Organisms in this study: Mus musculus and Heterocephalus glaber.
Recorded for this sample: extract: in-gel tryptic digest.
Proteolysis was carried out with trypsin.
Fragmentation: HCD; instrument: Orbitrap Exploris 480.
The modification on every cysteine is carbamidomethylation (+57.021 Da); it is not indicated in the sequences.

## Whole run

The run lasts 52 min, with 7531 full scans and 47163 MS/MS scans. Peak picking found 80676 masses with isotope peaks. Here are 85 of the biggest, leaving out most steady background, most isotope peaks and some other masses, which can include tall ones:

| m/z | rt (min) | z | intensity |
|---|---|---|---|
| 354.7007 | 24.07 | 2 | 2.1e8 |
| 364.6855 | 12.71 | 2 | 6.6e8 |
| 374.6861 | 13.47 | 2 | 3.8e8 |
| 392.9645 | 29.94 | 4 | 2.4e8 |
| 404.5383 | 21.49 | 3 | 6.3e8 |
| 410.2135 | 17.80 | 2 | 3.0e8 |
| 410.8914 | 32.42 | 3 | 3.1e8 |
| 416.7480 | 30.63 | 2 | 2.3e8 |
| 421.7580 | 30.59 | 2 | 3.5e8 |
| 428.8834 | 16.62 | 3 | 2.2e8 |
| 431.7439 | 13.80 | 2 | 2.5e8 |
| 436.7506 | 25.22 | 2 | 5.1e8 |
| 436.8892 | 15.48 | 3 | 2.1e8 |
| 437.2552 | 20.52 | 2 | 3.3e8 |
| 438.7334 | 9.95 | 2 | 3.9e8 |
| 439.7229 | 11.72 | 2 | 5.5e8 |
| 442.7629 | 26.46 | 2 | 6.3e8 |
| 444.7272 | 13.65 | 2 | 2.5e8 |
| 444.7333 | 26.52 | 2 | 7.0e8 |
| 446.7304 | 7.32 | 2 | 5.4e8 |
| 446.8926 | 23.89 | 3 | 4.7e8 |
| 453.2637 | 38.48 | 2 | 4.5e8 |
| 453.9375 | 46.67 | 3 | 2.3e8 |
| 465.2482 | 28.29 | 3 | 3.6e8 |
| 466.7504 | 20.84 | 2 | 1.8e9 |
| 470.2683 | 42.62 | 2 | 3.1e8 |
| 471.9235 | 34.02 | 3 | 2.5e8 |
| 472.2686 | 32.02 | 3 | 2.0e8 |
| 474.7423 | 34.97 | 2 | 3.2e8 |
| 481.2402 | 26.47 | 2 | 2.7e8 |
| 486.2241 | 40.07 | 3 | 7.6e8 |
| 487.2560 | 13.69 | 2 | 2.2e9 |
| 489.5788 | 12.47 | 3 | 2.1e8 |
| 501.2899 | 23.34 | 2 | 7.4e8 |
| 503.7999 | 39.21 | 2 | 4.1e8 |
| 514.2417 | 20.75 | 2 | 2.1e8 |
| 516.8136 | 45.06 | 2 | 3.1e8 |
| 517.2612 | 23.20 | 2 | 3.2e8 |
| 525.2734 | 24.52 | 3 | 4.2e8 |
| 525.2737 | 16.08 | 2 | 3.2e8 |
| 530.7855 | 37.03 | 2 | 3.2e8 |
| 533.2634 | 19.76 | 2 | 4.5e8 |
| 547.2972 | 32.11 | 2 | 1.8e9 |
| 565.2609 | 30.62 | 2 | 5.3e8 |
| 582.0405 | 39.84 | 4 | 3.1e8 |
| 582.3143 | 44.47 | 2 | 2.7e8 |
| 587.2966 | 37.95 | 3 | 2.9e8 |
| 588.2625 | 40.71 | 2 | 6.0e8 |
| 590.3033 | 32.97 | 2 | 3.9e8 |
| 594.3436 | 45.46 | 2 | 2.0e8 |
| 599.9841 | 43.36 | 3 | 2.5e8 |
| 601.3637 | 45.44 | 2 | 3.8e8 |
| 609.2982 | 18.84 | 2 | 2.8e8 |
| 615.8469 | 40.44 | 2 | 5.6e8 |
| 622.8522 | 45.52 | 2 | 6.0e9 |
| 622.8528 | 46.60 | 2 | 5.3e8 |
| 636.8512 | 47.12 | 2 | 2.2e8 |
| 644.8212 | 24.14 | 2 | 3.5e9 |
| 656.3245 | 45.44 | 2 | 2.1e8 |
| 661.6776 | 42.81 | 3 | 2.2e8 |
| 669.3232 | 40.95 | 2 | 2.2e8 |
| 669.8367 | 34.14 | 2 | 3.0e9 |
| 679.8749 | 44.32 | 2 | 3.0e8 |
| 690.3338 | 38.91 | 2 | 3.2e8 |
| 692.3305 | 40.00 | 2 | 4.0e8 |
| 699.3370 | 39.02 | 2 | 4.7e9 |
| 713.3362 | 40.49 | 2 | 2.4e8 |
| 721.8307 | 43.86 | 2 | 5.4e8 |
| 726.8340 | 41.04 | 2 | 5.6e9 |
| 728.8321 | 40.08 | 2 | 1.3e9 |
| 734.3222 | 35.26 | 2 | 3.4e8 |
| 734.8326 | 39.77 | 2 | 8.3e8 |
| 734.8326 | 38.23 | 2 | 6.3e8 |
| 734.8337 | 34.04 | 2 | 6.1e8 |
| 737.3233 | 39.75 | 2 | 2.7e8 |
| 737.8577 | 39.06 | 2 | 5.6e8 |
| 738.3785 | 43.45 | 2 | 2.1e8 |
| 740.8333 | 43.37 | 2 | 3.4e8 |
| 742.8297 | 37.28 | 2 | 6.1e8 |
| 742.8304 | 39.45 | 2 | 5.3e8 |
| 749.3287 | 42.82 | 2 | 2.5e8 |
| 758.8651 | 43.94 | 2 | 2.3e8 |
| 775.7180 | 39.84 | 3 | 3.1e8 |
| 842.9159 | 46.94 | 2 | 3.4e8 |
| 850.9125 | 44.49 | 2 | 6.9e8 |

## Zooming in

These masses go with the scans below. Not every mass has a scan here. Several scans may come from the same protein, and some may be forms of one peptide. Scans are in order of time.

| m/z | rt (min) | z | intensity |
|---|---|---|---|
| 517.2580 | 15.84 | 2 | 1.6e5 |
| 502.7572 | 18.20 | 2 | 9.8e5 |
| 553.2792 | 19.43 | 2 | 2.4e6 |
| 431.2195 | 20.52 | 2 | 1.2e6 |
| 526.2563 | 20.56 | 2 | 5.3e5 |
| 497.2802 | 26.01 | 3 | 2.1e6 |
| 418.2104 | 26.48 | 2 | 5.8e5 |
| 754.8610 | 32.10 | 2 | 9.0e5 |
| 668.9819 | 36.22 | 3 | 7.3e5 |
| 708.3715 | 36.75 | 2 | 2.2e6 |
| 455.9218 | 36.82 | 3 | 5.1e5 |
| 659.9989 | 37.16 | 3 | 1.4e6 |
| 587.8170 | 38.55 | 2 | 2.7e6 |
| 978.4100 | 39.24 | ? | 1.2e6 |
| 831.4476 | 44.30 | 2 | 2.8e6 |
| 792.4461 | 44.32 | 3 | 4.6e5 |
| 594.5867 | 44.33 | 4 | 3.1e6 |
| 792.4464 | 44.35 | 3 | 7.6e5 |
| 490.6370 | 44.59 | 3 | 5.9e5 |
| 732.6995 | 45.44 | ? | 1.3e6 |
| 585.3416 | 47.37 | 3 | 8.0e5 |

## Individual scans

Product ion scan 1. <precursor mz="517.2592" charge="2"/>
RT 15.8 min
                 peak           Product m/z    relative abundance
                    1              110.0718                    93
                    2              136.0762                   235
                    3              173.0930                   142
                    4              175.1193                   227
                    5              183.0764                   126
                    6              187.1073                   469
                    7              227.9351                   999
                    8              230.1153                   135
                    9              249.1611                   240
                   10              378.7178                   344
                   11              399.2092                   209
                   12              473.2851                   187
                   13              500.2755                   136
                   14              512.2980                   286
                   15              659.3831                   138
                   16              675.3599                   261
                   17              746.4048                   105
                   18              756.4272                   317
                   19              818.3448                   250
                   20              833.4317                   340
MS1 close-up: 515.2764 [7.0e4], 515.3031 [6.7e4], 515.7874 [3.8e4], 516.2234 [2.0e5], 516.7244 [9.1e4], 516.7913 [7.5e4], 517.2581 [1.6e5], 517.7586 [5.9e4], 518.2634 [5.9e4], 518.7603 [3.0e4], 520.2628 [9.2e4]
Assignment: EASAYLHSR
Probability: 0.98
Lower-ranked matches: none close
Assigned peaks: 110.0718 H immonium; 136.0762 Y immonium; 173.0930 a(2); 175.1193 y(1); 183.0764 b(2)-H2O; 230.1153 int(ASA); 399.2092 y(3); 512.2980 y(4); 675.3599 y(5); 746.4048 y(6); 833.4317 y(7)

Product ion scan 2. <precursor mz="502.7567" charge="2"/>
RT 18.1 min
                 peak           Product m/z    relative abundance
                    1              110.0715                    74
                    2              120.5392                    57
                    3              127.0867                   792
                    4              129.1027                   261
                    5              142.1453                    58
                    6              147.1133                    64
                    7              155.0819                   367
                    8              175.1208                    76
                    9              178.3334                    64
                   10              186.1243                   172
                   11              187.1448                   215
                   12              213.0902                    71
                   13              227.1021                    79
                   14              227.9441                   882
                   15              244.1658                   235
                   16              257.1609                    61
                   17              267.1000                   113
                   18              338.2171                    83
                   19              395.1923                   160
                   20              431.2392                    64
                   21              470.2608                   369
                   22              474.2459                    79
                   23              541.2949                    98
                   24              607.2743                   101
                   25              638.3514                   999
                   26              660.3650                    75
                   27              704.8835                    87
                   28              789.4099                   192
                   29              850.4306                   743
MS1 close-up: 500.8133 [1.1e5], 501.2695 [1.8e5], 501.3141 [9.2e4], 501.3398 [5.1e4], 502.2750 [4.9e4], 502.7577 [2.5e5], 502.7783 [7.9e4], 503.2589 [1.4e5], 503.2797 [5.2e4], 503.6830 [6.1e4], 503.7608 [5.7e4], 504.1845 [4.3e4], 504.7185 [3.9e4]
Assignment: GPPDPAPEPK
Probability: 0.99
Lower-ranked matches: none close
Assigned peaks: 127.0867 a(2); 129.1027 y(1)-H2O; 147.1133 y(1); 155.0819 b(2); 227.1021 int(PE); 244.1658 y(2); 395.1923 int(PAPE); 470.2608 y(4); 474.2459 y(9)++; 541.2949 y(5); 607.2743 int(PDPAPE); 638.3514 y(6); 850.4306 y(8)

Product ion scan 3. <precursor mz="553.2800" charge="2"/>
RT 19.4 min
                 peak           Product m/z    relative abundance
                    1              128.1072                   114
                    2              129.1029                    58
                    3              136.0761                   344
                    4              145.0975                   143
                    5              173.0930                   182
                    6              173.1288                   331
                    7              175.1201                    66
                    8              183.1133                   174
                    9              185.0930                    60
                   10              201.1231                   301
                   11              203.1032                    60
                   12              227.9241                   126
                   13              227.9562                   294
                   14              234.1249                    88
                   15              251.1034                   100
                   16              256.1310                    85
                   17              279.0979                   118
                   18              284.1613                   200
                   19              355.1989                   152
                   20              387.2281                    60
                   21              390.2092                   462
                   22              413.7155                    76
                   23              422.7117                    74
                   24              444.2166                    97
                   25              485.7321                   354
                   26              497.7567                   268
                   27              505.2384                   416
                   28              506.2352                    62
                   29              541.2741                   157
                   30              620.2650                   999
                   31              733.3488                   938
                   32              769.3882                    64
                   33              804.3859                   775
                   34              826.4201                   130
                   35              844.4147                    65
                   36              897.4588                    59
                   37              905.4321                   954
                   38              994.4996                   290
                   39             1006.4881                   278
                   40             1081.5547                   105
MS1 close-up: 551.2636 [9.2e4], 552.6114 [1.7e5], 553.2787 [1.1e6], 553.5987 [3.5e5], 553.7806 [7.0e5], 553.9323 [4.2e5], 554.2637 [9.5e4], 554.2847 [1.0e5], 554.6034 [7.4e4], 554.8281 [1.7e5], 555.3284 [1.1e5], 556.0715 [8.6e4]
Assignment: VTTALDDGSAR
Probability: 0.99
Lower-ranked matches: none close
Assigned peaks: 145.0975 int(TA-CO); 173.0930 int(TA); 173.1288 a(2); 175.1201 y(1); 183.1133 b(2)-H2O; 185.0930 int(TT-H2O); 201.1231 b(2); 203.1032 int(TT); 284.1613 b(3)-H2O; 355.1989 b(4)-H2O; 390.2092 y(4); 444.2166 y(9)-H2O++; 505.2384 y(5); 620.2650 y(6); 733.3488 y(7); 804.3859 y(8); 905.4321 y(9); 1006.4881 y(10)

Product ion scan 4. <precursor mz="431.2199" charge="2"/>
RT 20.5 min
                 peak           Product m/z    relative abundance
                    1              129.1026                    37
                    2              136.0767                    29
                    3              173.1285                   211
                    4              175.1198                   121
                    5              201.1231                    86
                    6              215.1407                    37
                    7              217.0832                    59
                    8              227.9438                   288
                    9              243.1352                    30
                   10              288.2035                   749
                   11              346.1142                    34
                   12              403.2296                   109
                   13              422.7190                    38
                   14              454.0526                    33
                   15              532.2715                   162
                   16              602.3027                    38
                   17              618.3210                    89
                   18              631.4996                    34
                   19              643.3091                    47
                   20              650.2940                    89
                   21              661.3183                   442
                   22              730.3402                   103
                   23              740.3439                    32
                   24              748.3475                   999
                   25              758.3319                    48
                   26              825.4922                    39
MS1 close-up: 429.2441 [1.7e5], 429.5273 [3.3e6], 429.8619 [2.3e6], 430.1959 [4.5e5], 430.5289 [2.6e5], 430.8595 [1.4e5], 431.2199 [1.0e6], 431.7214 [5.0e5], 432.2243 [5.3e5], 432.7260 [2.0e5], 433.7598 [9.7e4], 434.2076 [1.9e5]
Assignment: LSEEDIR
Probability: 0.99
Lower-ranked matches: none close
Assigned peaks: 173.1285 a(2); 175.1198 y(1); 201.1231 b(2); 217.0832 int(SE); 288.2035 y(2); 403.2296 y(3); 532.2715 y(4); 643.3091 y(5)-H2O; 661.3183 y(5); 730.3402 y(6)-H2O; 748.3475 y(6)

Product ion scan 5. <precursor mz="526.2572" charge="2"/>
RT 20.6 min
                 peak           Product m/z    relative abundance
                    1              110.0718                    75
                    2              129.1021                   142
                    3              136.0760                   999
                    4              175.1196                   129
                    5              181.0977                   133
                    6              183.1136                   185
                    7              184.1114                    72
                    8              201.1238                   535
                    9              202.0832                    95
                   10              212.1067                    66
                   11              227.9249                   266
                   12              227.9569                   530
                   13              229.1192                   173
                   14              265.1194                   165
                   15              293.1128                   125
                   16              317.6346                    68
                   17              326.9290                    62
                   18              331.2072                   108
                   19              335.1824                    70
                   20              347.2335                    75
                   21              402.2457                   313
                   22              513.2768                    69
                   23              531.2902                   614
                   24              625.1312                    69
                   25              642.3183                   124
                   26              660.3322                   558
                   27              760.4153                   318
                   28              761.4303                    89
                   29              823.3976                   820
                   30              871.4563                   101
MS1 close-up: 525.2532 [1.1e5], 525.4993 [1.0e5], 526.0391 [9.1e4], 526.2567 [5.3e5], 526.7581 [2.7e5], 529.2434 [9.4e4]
Assignment: EVYEEAGVR
Probability: 0.99
Lower-ranked matches: none close
Assigned peaks: 136.0760 Y immonium; 175.1196 y(1); 201.1238 a(2); 229.1192 b(2); 265.1194 int(YE-CO); 293.1128 int(YE); 331.2072 y(3); 402.2457 y(4); 513.2768 y(5)-H2O; 531.2902 y(5); 642.3183 y(6)-H2O; 660.3322 y(6); 823.3976 y(7)

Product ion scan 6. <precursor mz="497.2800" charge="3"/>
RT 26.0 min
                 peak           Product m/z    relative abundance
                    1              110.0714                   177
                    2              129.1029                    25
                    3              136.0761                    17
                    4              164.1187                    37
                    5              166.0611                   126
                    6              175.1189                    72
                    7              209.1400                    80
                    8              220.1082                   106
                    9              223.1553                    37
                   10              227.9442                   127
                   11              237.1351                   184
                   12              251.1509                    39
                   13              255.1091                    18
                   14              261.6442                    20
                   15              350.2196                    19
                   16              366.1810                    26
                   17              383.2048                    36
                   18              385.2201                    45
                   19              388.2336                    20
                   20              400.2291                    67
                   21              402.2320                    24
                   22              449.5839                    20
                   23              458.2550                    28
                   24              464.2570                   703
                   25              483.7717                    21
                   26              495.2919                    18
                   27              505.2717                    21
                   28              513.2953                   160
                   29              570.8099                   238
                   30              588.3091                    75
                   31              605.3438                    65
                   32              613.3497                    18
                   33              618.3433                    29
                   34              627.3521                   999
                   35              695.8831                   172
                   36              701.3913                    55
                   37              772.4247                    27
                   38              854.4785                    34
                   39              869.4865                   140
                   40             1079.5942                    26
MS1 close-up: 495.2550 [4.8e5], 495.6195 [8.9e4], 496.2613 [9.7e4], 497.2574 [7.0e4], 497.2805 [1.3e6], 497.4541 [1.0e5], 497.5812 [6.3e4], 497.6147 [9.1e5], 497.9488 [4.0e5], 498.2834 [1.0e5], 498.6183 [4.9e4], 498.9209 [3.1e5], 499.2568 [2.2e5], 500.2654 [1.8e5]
Assignment: VHLDRPALSTPQR
Probability: 0.99
Lower-ranked matches: none close
Assigned peaks: 110.0714 H immonium; 175.1189 y(1); 209.1400 a(2); 223.1553 int(HL-CO); 237.1351 b(2); 251.1509 int(HL); 350.2196 b(3); 383.2048 y(3)-NH3; 385.2201 int(LDR); 400.2291 y(3); 464.2570 y(12)+++; 513.2953 y(9)++; 570.8099 y(10)++; 588.3091 y(5); 618.3433 y(11)-H2O++; 627.3521 y(11)++; 695.8831 y(12)++; 701.3913 y(6); 772.4247 y(7); 869.4865 y(8)

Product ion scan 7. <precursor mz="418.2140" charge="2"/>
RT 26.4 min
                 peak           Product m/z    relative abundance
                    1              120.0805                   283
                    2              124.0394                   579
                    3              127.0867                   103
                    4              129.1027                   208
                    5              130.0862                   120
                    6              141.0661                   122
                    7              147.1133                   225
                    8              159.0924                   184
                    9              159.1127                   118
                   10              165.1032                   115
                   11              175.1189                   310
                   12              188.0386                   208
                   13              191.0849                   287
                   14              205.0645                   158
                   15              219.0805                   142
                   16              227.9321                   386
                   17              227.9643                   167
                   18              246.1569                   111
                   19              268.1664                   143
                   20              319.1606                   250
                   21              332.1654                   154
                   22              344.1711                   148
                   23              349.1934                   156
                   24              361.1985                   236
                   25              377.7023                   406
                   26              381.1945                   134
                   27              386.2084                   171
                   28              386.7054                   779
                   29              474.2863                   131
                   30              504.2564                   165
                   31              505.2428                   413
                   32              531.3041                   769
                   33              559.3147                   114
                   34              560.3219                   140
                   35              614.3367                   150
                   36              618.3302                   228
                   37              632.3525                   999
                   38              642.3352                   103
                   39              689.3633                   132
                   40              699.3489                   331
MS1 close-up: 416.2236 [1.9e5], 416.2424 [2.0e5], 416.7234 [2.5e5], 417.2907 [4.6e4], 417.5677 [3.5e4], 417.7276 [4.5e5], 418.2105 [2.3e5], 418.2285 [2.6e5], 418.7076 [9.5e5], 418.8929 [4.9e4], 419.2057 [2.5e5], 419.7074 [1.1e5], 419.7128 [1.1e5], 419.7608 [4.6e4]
Assignment: no peptide assigned

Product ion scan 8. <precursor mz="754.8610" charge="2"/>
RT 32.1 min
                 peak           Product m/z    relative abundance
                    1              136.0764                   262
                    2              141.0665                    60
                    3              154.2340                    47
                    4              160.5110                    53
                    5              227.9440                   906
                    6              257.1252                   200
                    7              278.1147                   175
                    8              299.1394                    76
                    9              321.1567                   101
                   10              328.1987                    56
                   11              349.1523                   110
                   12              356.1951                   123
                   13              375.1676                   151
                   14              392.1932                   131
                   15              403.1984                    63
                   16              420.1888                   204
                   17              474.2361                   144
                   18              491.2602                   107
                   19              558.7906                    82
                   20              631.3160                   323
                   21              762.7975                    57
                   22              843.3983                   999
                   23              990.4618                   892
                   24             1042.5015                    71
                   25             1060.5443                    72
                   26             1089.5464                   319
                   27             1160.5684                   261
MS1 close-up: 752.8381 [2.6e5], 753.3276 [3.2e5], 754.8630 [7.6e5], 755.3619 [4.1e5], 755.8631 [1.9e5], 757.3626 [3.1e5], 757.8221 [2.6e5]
Assignment: YGGAAVFPDQEQAR
Probability: 0.90
Lower-ranked matches: none close
Assigned peaks: 136.0764 Y immonium; 257.1252 int(GGAA); 278.1147 b(3); 321.1567 a(4); 349.1523 b(4); 392.1932 a(5); 420.1888 b(5); 631.3160 y(5); 843.3983 y(7); 990.4618 y(8); 1089.5464 y(9); 1160.5684 y(10)

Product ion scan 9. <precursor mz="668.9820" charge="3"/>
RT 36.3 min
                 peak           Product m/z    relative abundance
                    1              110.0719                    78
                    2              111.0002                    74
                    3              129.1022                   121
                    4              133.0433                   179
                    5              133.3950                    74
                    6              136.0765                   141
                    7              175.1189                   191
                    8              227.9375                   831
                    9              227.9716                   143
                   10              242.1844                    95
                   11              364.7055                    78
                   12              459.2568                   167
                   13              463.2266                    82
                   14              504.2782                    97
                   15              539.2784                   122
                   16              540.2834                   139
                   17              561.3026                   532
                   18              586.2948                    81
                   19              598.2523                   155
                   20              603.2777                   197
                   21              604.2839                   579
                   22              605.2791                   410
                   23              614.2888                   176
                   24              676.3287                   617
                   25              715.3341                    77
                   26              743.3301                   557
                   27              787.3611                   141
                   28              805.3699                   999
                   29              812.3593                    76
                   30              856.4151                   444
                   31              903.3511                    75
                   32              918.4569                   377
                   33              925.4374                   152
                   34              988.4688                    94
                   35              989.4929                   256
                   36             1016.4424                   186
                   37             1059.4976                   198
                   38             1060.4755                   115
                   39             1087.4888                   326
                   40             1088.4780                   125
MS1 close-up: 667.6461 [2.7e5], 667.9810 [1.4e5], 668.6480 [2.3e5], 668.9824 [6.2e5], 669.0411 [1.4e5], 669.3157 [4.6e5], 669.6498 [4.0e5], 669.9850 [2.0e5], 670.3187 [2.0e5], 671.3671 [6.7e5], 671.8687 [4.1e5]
Assignment: AREQEELCALEDGTVER
Probability: 0.99
Lower-ranked matches: none close
Assigned peaks: 133.0433 C(cam) immonium; 175.1189 y(1); 504.2782 y(4); 561.3026 y(5); 586.2948 a(5); 614.2888 b(5); 676.3287 y(6); 715.3341 a(6); 743.3301 b(6); 787.3611 y(7)-H2O; 805.3699 y(7); 856.4151 b(7); 918.4569 y(8); 989.4929 y(9); 1016.4424 b(8); 1087.4888 b(9)

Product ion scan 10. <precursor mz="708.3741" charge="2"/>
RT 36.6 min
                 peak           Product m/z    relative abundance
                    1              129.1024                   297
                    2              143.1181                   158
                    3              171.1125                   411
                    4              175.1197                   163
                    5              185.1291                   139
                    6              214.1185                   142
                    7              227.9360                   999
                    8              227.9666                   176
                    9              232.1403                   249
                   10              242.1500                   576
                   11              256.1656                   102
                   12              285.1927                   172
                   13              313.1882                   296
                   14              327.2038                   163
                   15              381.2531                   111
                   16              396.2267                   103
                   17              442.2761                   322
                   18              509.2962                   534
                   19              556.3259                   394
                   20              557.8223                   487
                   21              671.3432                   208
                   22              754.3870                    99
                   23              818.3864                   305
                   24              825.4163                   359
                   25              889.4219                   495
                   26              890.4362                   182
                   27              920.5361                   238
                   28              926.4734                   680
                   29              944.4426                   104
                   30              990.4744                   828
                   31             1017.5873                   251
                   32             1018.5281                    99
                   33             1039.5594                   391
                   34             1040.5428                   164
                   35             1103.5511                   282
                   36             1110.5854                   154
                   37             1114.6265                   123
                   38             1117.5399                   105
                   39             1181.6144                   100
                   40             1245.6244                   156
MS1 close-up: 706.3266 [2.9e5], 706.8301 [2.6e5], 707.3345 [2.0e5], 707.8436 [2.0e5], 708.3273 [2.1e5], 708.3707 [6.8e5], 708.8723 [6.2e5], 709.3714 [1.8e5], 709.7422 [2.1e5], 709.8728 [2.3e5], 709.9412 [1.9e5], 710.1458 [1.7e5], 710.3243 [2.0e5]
Assignment: VAAALTAM(ox)DNPLGR
Probability: 0.99
Lower-ranked matches: none close
Assigned peaks: 143.1181 a(2); 171.1125 b(2); 175.1197 y(1); 185.1291 int(AL); 214.1185 int(AAA); 232.1403 y(2); 242.1500 b(3); 256.1656 int(AAL); 285.1927 a(4); 313.1882 b(4); 327.2038 int(AAAL); 442.2761 y(4); 556.3259 y(5); 671.3432 y(6); 754.3870 y(7)-CH4SO; 818.3864 y(7); 825.4163 y(8)-CH4SO; 889.4219 y(8); 926.4734 y(9)-CH4SO; 990.4744 y(9); 1039.5594 y(10)-CH4SO; 1103.5511 y(10); 1110.5854 y(11)-CH4SO; 1245.6244 y(12)

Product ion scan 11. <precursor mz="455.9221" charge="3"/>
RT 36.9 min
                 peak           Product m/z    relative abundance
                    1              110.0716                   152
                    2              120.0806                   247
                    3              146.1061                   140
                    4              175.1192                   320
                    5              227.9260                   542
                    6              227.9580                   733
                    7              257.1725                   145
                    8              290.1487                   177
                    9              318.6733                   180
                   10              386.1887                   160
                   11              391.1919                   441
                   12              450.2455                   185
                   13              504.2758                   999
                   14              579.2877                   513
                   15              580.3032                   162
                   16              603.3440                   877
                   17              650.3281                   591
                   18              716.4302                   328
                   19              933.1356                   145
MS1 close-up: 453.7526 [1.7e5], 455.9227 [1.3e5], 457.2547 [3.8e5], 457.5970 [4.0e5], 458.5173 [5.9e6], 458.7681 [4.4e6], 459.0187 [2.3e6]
Assignment: HALQEALVLSER
Probability: 0.99
Lower-ranked matches: none close
Assigned peaks: 110.0716 H immonium; 175.1192 y(1); 290.1487 b(5)++; 391.1919 y(3); 450.2455 b(4); 504.2758 y(4); 579.2877 b(5); 603.3440 y(5); 650.3281 b(6); 716.4302 y(6)

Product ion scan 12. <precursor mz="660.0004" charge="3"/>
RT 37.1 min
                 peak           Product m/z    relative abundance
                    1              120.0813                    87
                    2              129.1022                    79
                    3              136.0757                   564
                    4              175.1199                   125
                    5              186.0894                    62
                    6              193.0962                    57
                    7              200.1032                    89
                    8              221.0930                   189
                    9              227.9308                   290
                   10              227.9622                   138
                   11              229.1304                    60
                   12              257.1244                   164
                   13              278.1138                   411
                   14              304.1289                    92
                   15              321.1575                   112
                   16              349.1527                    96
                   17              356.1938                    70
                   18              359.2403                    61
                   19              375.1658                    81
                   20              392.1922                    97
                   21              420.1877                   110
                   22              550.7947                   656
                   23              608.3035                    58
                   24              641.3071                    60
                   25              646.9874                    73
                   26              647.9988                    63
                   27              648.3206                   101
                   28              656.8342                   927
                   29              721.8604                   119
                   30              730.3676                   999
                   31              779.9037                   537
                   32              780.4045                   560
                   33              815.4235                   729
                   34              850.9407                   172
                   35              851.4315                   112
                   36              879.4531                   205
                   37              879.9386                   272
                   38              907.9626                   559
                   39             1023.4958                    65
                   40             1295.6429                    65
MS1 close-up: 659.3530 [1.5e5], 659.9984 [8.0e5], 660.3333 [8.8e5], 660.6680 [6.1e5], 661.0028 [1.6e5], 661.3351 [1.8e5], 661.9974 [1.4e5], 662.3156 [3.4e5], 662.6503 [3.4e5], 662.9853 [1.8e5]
Against scan 8, the neutral mass is about 469.27 Da heavier. The peaks in common include that scan's b(3), b(4) and b(5).
Assignment: YGGAAVFPDQEQARELAR
Probability: 0.99
Lower-ranked matches: none close
Assigned peaks: 120.0813 F immonium; 136.0757 Y immonium; 175.1199 y(1); 186.0894 int(GGA); 193.0962 a(2); 200.1032 int(QA); 221.0930 b(2); 229.1304 y(2)-NH3; 257.1244 int(GGAA); 278.1138 b(3); 321.1575 a(4); 349.1527 b(4); 359.2403 y(3); 392.1922 a(5); 420.1877 b(5); 550.7947 y(9)++; 608.3035 y(10)++; 648.3206 b(7)-H2O; 656.8342 y(11)++; 721.8604 y(12)-NH3++; 730.3676 y(12)++; 779.9037 y(13)++; 780.4045 y(13)++ isotope; 815.4235 y(14)++; 850.9407 y(15)++; 879.4531 y(16)++; 907.9626 y(17)++; 1295.6429 y(11)-NH3

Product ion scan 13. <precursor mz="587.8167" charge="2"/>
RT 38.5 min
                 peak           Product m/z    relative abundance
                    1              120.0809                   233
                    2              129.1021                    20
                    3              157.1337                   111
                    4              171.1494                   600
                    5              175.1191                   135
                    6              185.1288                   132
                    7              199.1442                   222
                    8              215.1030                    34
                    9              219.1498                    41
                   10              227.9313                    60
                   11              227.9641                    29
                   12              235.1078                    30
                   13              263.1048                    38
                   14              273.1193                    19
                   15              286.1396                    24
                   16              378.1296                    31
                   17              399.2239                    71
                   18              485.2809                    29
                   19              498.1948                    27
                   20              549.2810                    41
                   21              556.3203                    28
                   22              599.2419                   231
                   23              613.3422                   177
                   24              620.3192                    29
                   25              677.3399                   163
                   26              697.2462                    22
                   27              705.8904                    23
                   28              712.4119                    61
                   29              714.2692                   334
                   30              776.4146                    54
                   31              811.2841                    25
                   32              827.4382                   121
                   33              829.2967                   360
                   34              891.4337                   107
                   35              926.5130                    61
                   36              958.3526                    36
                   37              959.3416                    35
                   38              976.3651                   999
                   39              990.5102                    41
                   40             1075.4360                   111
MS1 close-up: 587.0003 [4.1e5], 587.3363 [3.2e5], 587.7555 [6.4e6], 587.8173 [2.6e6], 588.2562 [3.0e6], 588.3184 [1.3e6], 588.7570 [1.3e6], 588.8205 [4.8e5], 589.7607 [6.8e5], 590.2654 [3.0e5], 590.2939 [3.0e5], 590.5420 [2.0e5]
Assignment: ALVDVGAGLGM(ox)R
Probability: 0.99
Lower-ranked matches: none close
Assigned peaks: 157.1337 a(2); 175.1191 y(1); 185.1288 b(2); 399.2239 b(4); 485.2809 y(5)-CH4SO; 549.2810 y(5); 556.3203 y(6)-CH4SO; 613.3422 y(7)-CH4SO; 620.3192 y(6); 677.3399 y(7); 712.4119 y(8)-CH4SO; 776.4146 y(8); 827.4382 y(9)-CH4SO; 891.4337 y(9); 990.5102 y(10)

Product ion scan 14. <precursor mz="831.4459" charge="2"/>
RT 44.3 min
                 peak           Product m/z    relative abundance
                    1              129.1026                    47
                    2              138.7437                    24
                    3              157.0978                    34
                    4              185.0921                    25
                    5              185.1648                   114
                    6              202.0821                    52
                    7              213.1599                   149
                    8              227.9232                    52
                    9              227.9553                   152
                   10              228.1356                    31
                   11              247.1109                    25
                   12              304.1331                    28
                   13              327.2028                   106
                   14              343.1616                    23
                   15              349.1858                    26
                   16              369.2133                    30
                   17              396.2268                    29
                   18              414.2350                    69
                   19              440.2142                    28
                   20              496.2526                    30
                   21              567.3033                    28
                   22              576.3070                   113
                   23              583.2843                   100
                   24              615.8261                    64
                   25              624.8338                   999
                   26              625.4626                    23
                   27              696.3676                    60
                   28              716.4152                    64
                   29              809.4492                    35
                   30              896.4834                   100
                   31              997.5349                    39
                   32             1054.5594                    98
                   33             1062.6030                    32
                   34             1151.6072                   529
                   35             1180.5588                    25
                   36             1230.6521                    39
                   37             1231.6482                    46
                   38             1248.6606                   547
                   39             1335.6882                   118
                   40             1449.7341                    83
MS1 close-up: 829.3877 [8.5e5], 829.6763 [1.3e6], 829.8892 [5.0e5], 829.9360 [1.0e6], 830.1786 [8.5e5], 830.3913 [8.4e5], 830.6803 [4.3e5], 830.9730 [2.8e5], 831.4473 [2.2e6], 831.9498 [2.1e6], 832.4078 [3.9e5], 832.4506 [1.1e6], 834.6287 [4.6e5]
Assignment: VLNSPPGTSLISFSSR
Probability: 0.99
Lower-ranked matches: none close
Assigned peaks: 157.0978 int(SP-CO); 185.0921 int(SP); 185.1648 a(2); 202.0821 int(NS); 213.1599 b(2); 228.1356 int(LN); 327.2028 b(3); 343.1616 int(PGTS); 349.1858 y(3); 396.2268 b(4)-H2O; 414.2350 b(4); 440.2142 int(PPGTS); 496.2526 y(4); 567.3033 y(11)-H2O++; 576.3070 y(11)++; 583.2843 y(5); 615.8261 y(12)-H2O++; 624.8338 y(12)++; 696.3676 y(6); 809.4492 y(7); 896.4834 y(8); 997.5349 y(9); 1054.5594 y(10); 1151.6072 y(11); 1230.6521 y(12)-H2O; 1231.6482 y(12)-H2O isotope; 1248.6606 y(12); 1335.6882 y(13); 1449.7341 y(14)

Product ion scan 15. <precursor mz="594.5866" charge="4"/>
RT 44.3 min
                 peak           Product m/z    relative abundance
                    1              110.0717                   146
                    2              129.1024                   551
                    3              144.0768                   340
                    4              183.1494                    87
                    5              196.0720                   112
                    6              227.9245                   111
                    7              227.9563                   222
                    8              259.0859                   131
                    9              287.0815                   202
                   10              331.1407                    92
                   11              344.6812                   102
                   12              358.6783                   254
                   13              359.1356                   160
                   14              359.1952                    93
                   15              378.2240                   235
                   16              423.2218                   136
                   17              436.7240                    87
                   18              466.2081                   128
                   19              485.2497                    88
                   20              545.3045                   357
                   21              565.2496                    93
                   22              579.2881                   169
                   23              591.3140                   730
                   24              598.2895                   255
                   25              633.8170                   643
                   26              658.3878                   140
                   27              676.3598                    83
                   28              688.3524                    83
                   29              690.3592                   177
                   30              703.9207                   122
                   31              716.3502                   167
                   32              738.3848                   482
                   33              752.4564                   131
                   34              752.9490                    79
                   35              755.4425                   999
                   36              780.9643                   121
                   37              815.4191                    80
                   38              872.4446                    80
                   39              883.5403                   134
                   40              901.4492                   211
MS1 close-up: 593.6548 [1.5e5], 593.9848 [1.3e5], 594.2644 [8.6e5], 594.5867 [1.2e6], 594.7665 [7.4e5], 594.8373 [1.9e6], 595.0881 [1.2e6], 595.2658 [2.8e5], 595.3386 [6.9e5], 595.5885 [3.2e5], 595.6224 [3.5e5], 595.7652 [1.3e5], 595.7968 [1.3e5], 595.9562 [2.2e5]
Assignment: (ac)-ASHQLHVGPPEALLKPLSVPSR
Probability: 0.99
Lower-ranked matches: none close
Assigned peaks: 110.0717 H immonium; 358.6783 b(6)++; 378.2240 y(7)++; 436.7240 b(8)++; 466.2081 b(4); 485.2497 b(9)++; 545.3045 y(5); 579.2881 b(5); 598.2895 b(11)++; 633.8170 b(12)++; 658.3878 y(6); 688.3524 a(6); 690.3592 b(13)++; 703.9207 y(13)++; 716.3502 b(6); 738.3848 b(14)-NH3++; 752.4564 y(14)++; 755.4425 y(7); 780.9643 y(15)++; 815.4191 b(7); 872.4446 b(8); 883.5403 y(8)

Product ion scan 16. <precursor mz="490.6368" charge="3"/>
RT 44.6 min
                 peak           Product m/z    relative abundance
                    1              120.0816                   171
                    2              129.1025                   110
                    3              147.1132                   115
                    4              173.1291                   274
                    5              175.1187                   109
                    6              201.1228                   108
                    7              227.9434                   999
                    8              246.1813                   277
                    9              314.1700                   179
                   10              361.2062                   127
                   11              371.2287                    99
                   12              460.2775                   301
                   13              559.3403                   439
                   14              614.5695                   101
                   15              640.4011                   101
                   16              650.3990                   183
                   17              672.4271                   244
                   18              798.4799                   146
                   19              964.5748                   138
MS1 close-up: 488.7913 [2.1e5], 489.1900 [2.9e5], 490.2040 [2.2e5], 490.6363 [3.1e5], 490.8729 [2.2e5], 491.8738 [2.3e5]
Assignment: KIVEGLSALVVDVK
Probability: 0.99
Lower-ranked matches: none close
Assigned peaks: 129.1025 y(1)-H2O; 147.1132 y(1); 173.1291 int(LS-CO); 201.1228 int(LS); 246.1813 y(2); 314.1700 int(VVD); 361.2062 y(3); 371.2287 int(SALV); 460.2775 y(4); 559.3403 y(5); 640.4011 b(6); 672.4271 y(6); 798.4799 b(8)

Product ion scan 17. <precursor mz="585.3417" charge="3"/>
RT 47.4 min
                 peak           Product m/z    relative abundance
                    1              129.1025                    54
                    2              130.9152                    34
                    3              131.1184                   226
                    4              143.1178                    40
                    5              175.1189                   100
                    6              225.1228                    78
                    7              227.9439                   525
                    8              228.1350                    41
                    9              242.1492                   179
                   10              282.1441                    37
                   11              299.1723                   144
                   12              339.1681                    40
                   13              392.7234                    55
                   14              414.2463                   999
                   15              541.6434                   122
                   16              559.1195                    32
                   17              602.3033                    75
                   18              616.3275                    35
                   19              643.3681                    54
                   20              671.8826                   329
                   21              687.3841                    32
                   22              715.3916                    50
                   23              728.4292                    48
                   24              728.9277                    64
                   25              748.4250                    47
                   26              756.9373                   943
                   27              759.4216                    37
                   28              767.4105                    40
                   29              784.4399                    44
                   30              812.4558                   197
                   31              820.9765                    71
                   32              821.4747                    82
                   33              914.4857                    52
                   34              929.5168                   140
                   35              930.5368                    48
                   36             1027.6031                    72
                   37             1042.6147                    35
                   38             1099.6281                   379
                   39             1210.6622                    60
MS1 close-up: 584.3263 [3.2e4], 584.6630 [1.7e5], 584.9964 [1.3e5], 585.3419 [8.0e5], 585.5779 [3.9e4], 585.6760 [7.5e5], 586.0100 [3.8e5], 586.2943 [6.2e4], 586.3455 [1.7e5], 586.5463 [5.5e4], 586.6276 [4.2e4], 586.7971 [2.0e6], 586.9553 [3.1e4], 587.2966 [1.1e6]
Assignment: LQGLGLQLFVRDPAAR
Probability: 0.99
Lower-ranked matches: none close
Assigned peaks: 175.1189 y(1); 225.1228 b(2)-NH3; 228.1350 int(GLG); 242.1492 b(2); 282.1441 b(3)-NH3; 299.1723 b(3); 392.7234 y(7)++; 414.2463 y(4); 643.3681 y(11)++; 671.8826 y(12)++; 728.4292 y(13)++; 728.9277 y(13)++ isotope; 748.4250 y(14)-NH3++; 756.9373 y(14)++; 767.4105 y(7)-NH3; 784.4399 y(7); 812.4558 y(15)-NH3++; 820.9765 y(15)++; 821.4747 y(15)++ isotope; 914.4857 y(8)-NH3

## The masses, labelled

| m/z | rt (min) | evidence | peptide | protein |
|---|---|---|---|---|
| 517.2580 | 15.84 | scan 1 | EASAYLHSR | AGXT |
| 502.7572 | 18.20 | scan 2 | GPPDPAPEPK | Tymp |
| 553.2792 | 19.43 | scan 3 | VTTALDDGSAR | Tymp |
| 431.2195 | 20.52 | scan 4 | LSEEDIR | Tymp |
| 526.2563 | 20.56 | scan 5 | EVYEEAGVR | NUDT4 |
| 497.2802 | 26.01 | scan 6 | VHLDRPALSTPQR | Tymp |
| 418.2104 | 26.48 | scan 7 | unknown | - |
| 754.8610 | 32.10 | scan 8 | YGGAAVFPDQEQAR | Tymp |
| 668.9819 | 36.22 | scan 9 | AREQEELCALEDGTVER | Tymp |
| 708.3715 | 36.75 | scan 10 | VAAALTAM(ox)DNPLGR | Tymp |
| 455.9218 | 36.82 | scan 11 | HALQEALVLSER | Tymp |
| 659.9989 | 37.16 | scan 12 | YGGAAVFPDQEQARELAR | Tymp |
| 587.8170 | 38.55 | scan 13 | ALVDVGAGLGM(ox)R | Tymp |
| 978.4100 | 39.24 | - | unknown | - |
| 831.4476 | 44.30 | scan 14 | VLNSPPGTSLISFSSR | AGXT |
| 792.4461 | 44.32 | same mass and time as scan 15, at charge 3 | (ac)-ASHQLHVGPPEALLKPLSVPSR | AGXT |
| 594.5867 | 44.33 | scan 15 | (ac)-ASHQLHVGPPEALLKPLSVPSR | AGXT |
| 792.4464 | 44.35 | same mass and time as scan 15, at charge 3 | (ac)-ASHQLHVGPPEALLKPLSVPSR | AGXT |
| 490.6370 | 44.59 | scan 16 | KIVEGLSALVVDVK | Tymp |
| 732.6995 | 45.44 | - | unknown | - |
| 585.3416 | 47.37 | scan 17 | LQGLGLQLFVRDPAAR | AGXT |

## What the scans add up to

- Scans 1, 14, 15 and 17: 4 peptides of Alanine--glyoxylate aminotransferase (AGXT, A0A0P6JG00, Heterocephalus glaber). These scans cover residues 24-45, 232-247 and 315-339 of its 414 residues.
- Scans 2, 3, 4, 6, 8, 9, 10, 11, 12, 13 and 16: 11 peptides of Thymidine phosphorylase (Tymp, A0AAX6QTG5, Heterocephalus glaber). These scans cover residues 73-82, 97-103, 270-327, 378-388, 423-439 and 488-512 of its 533 residues.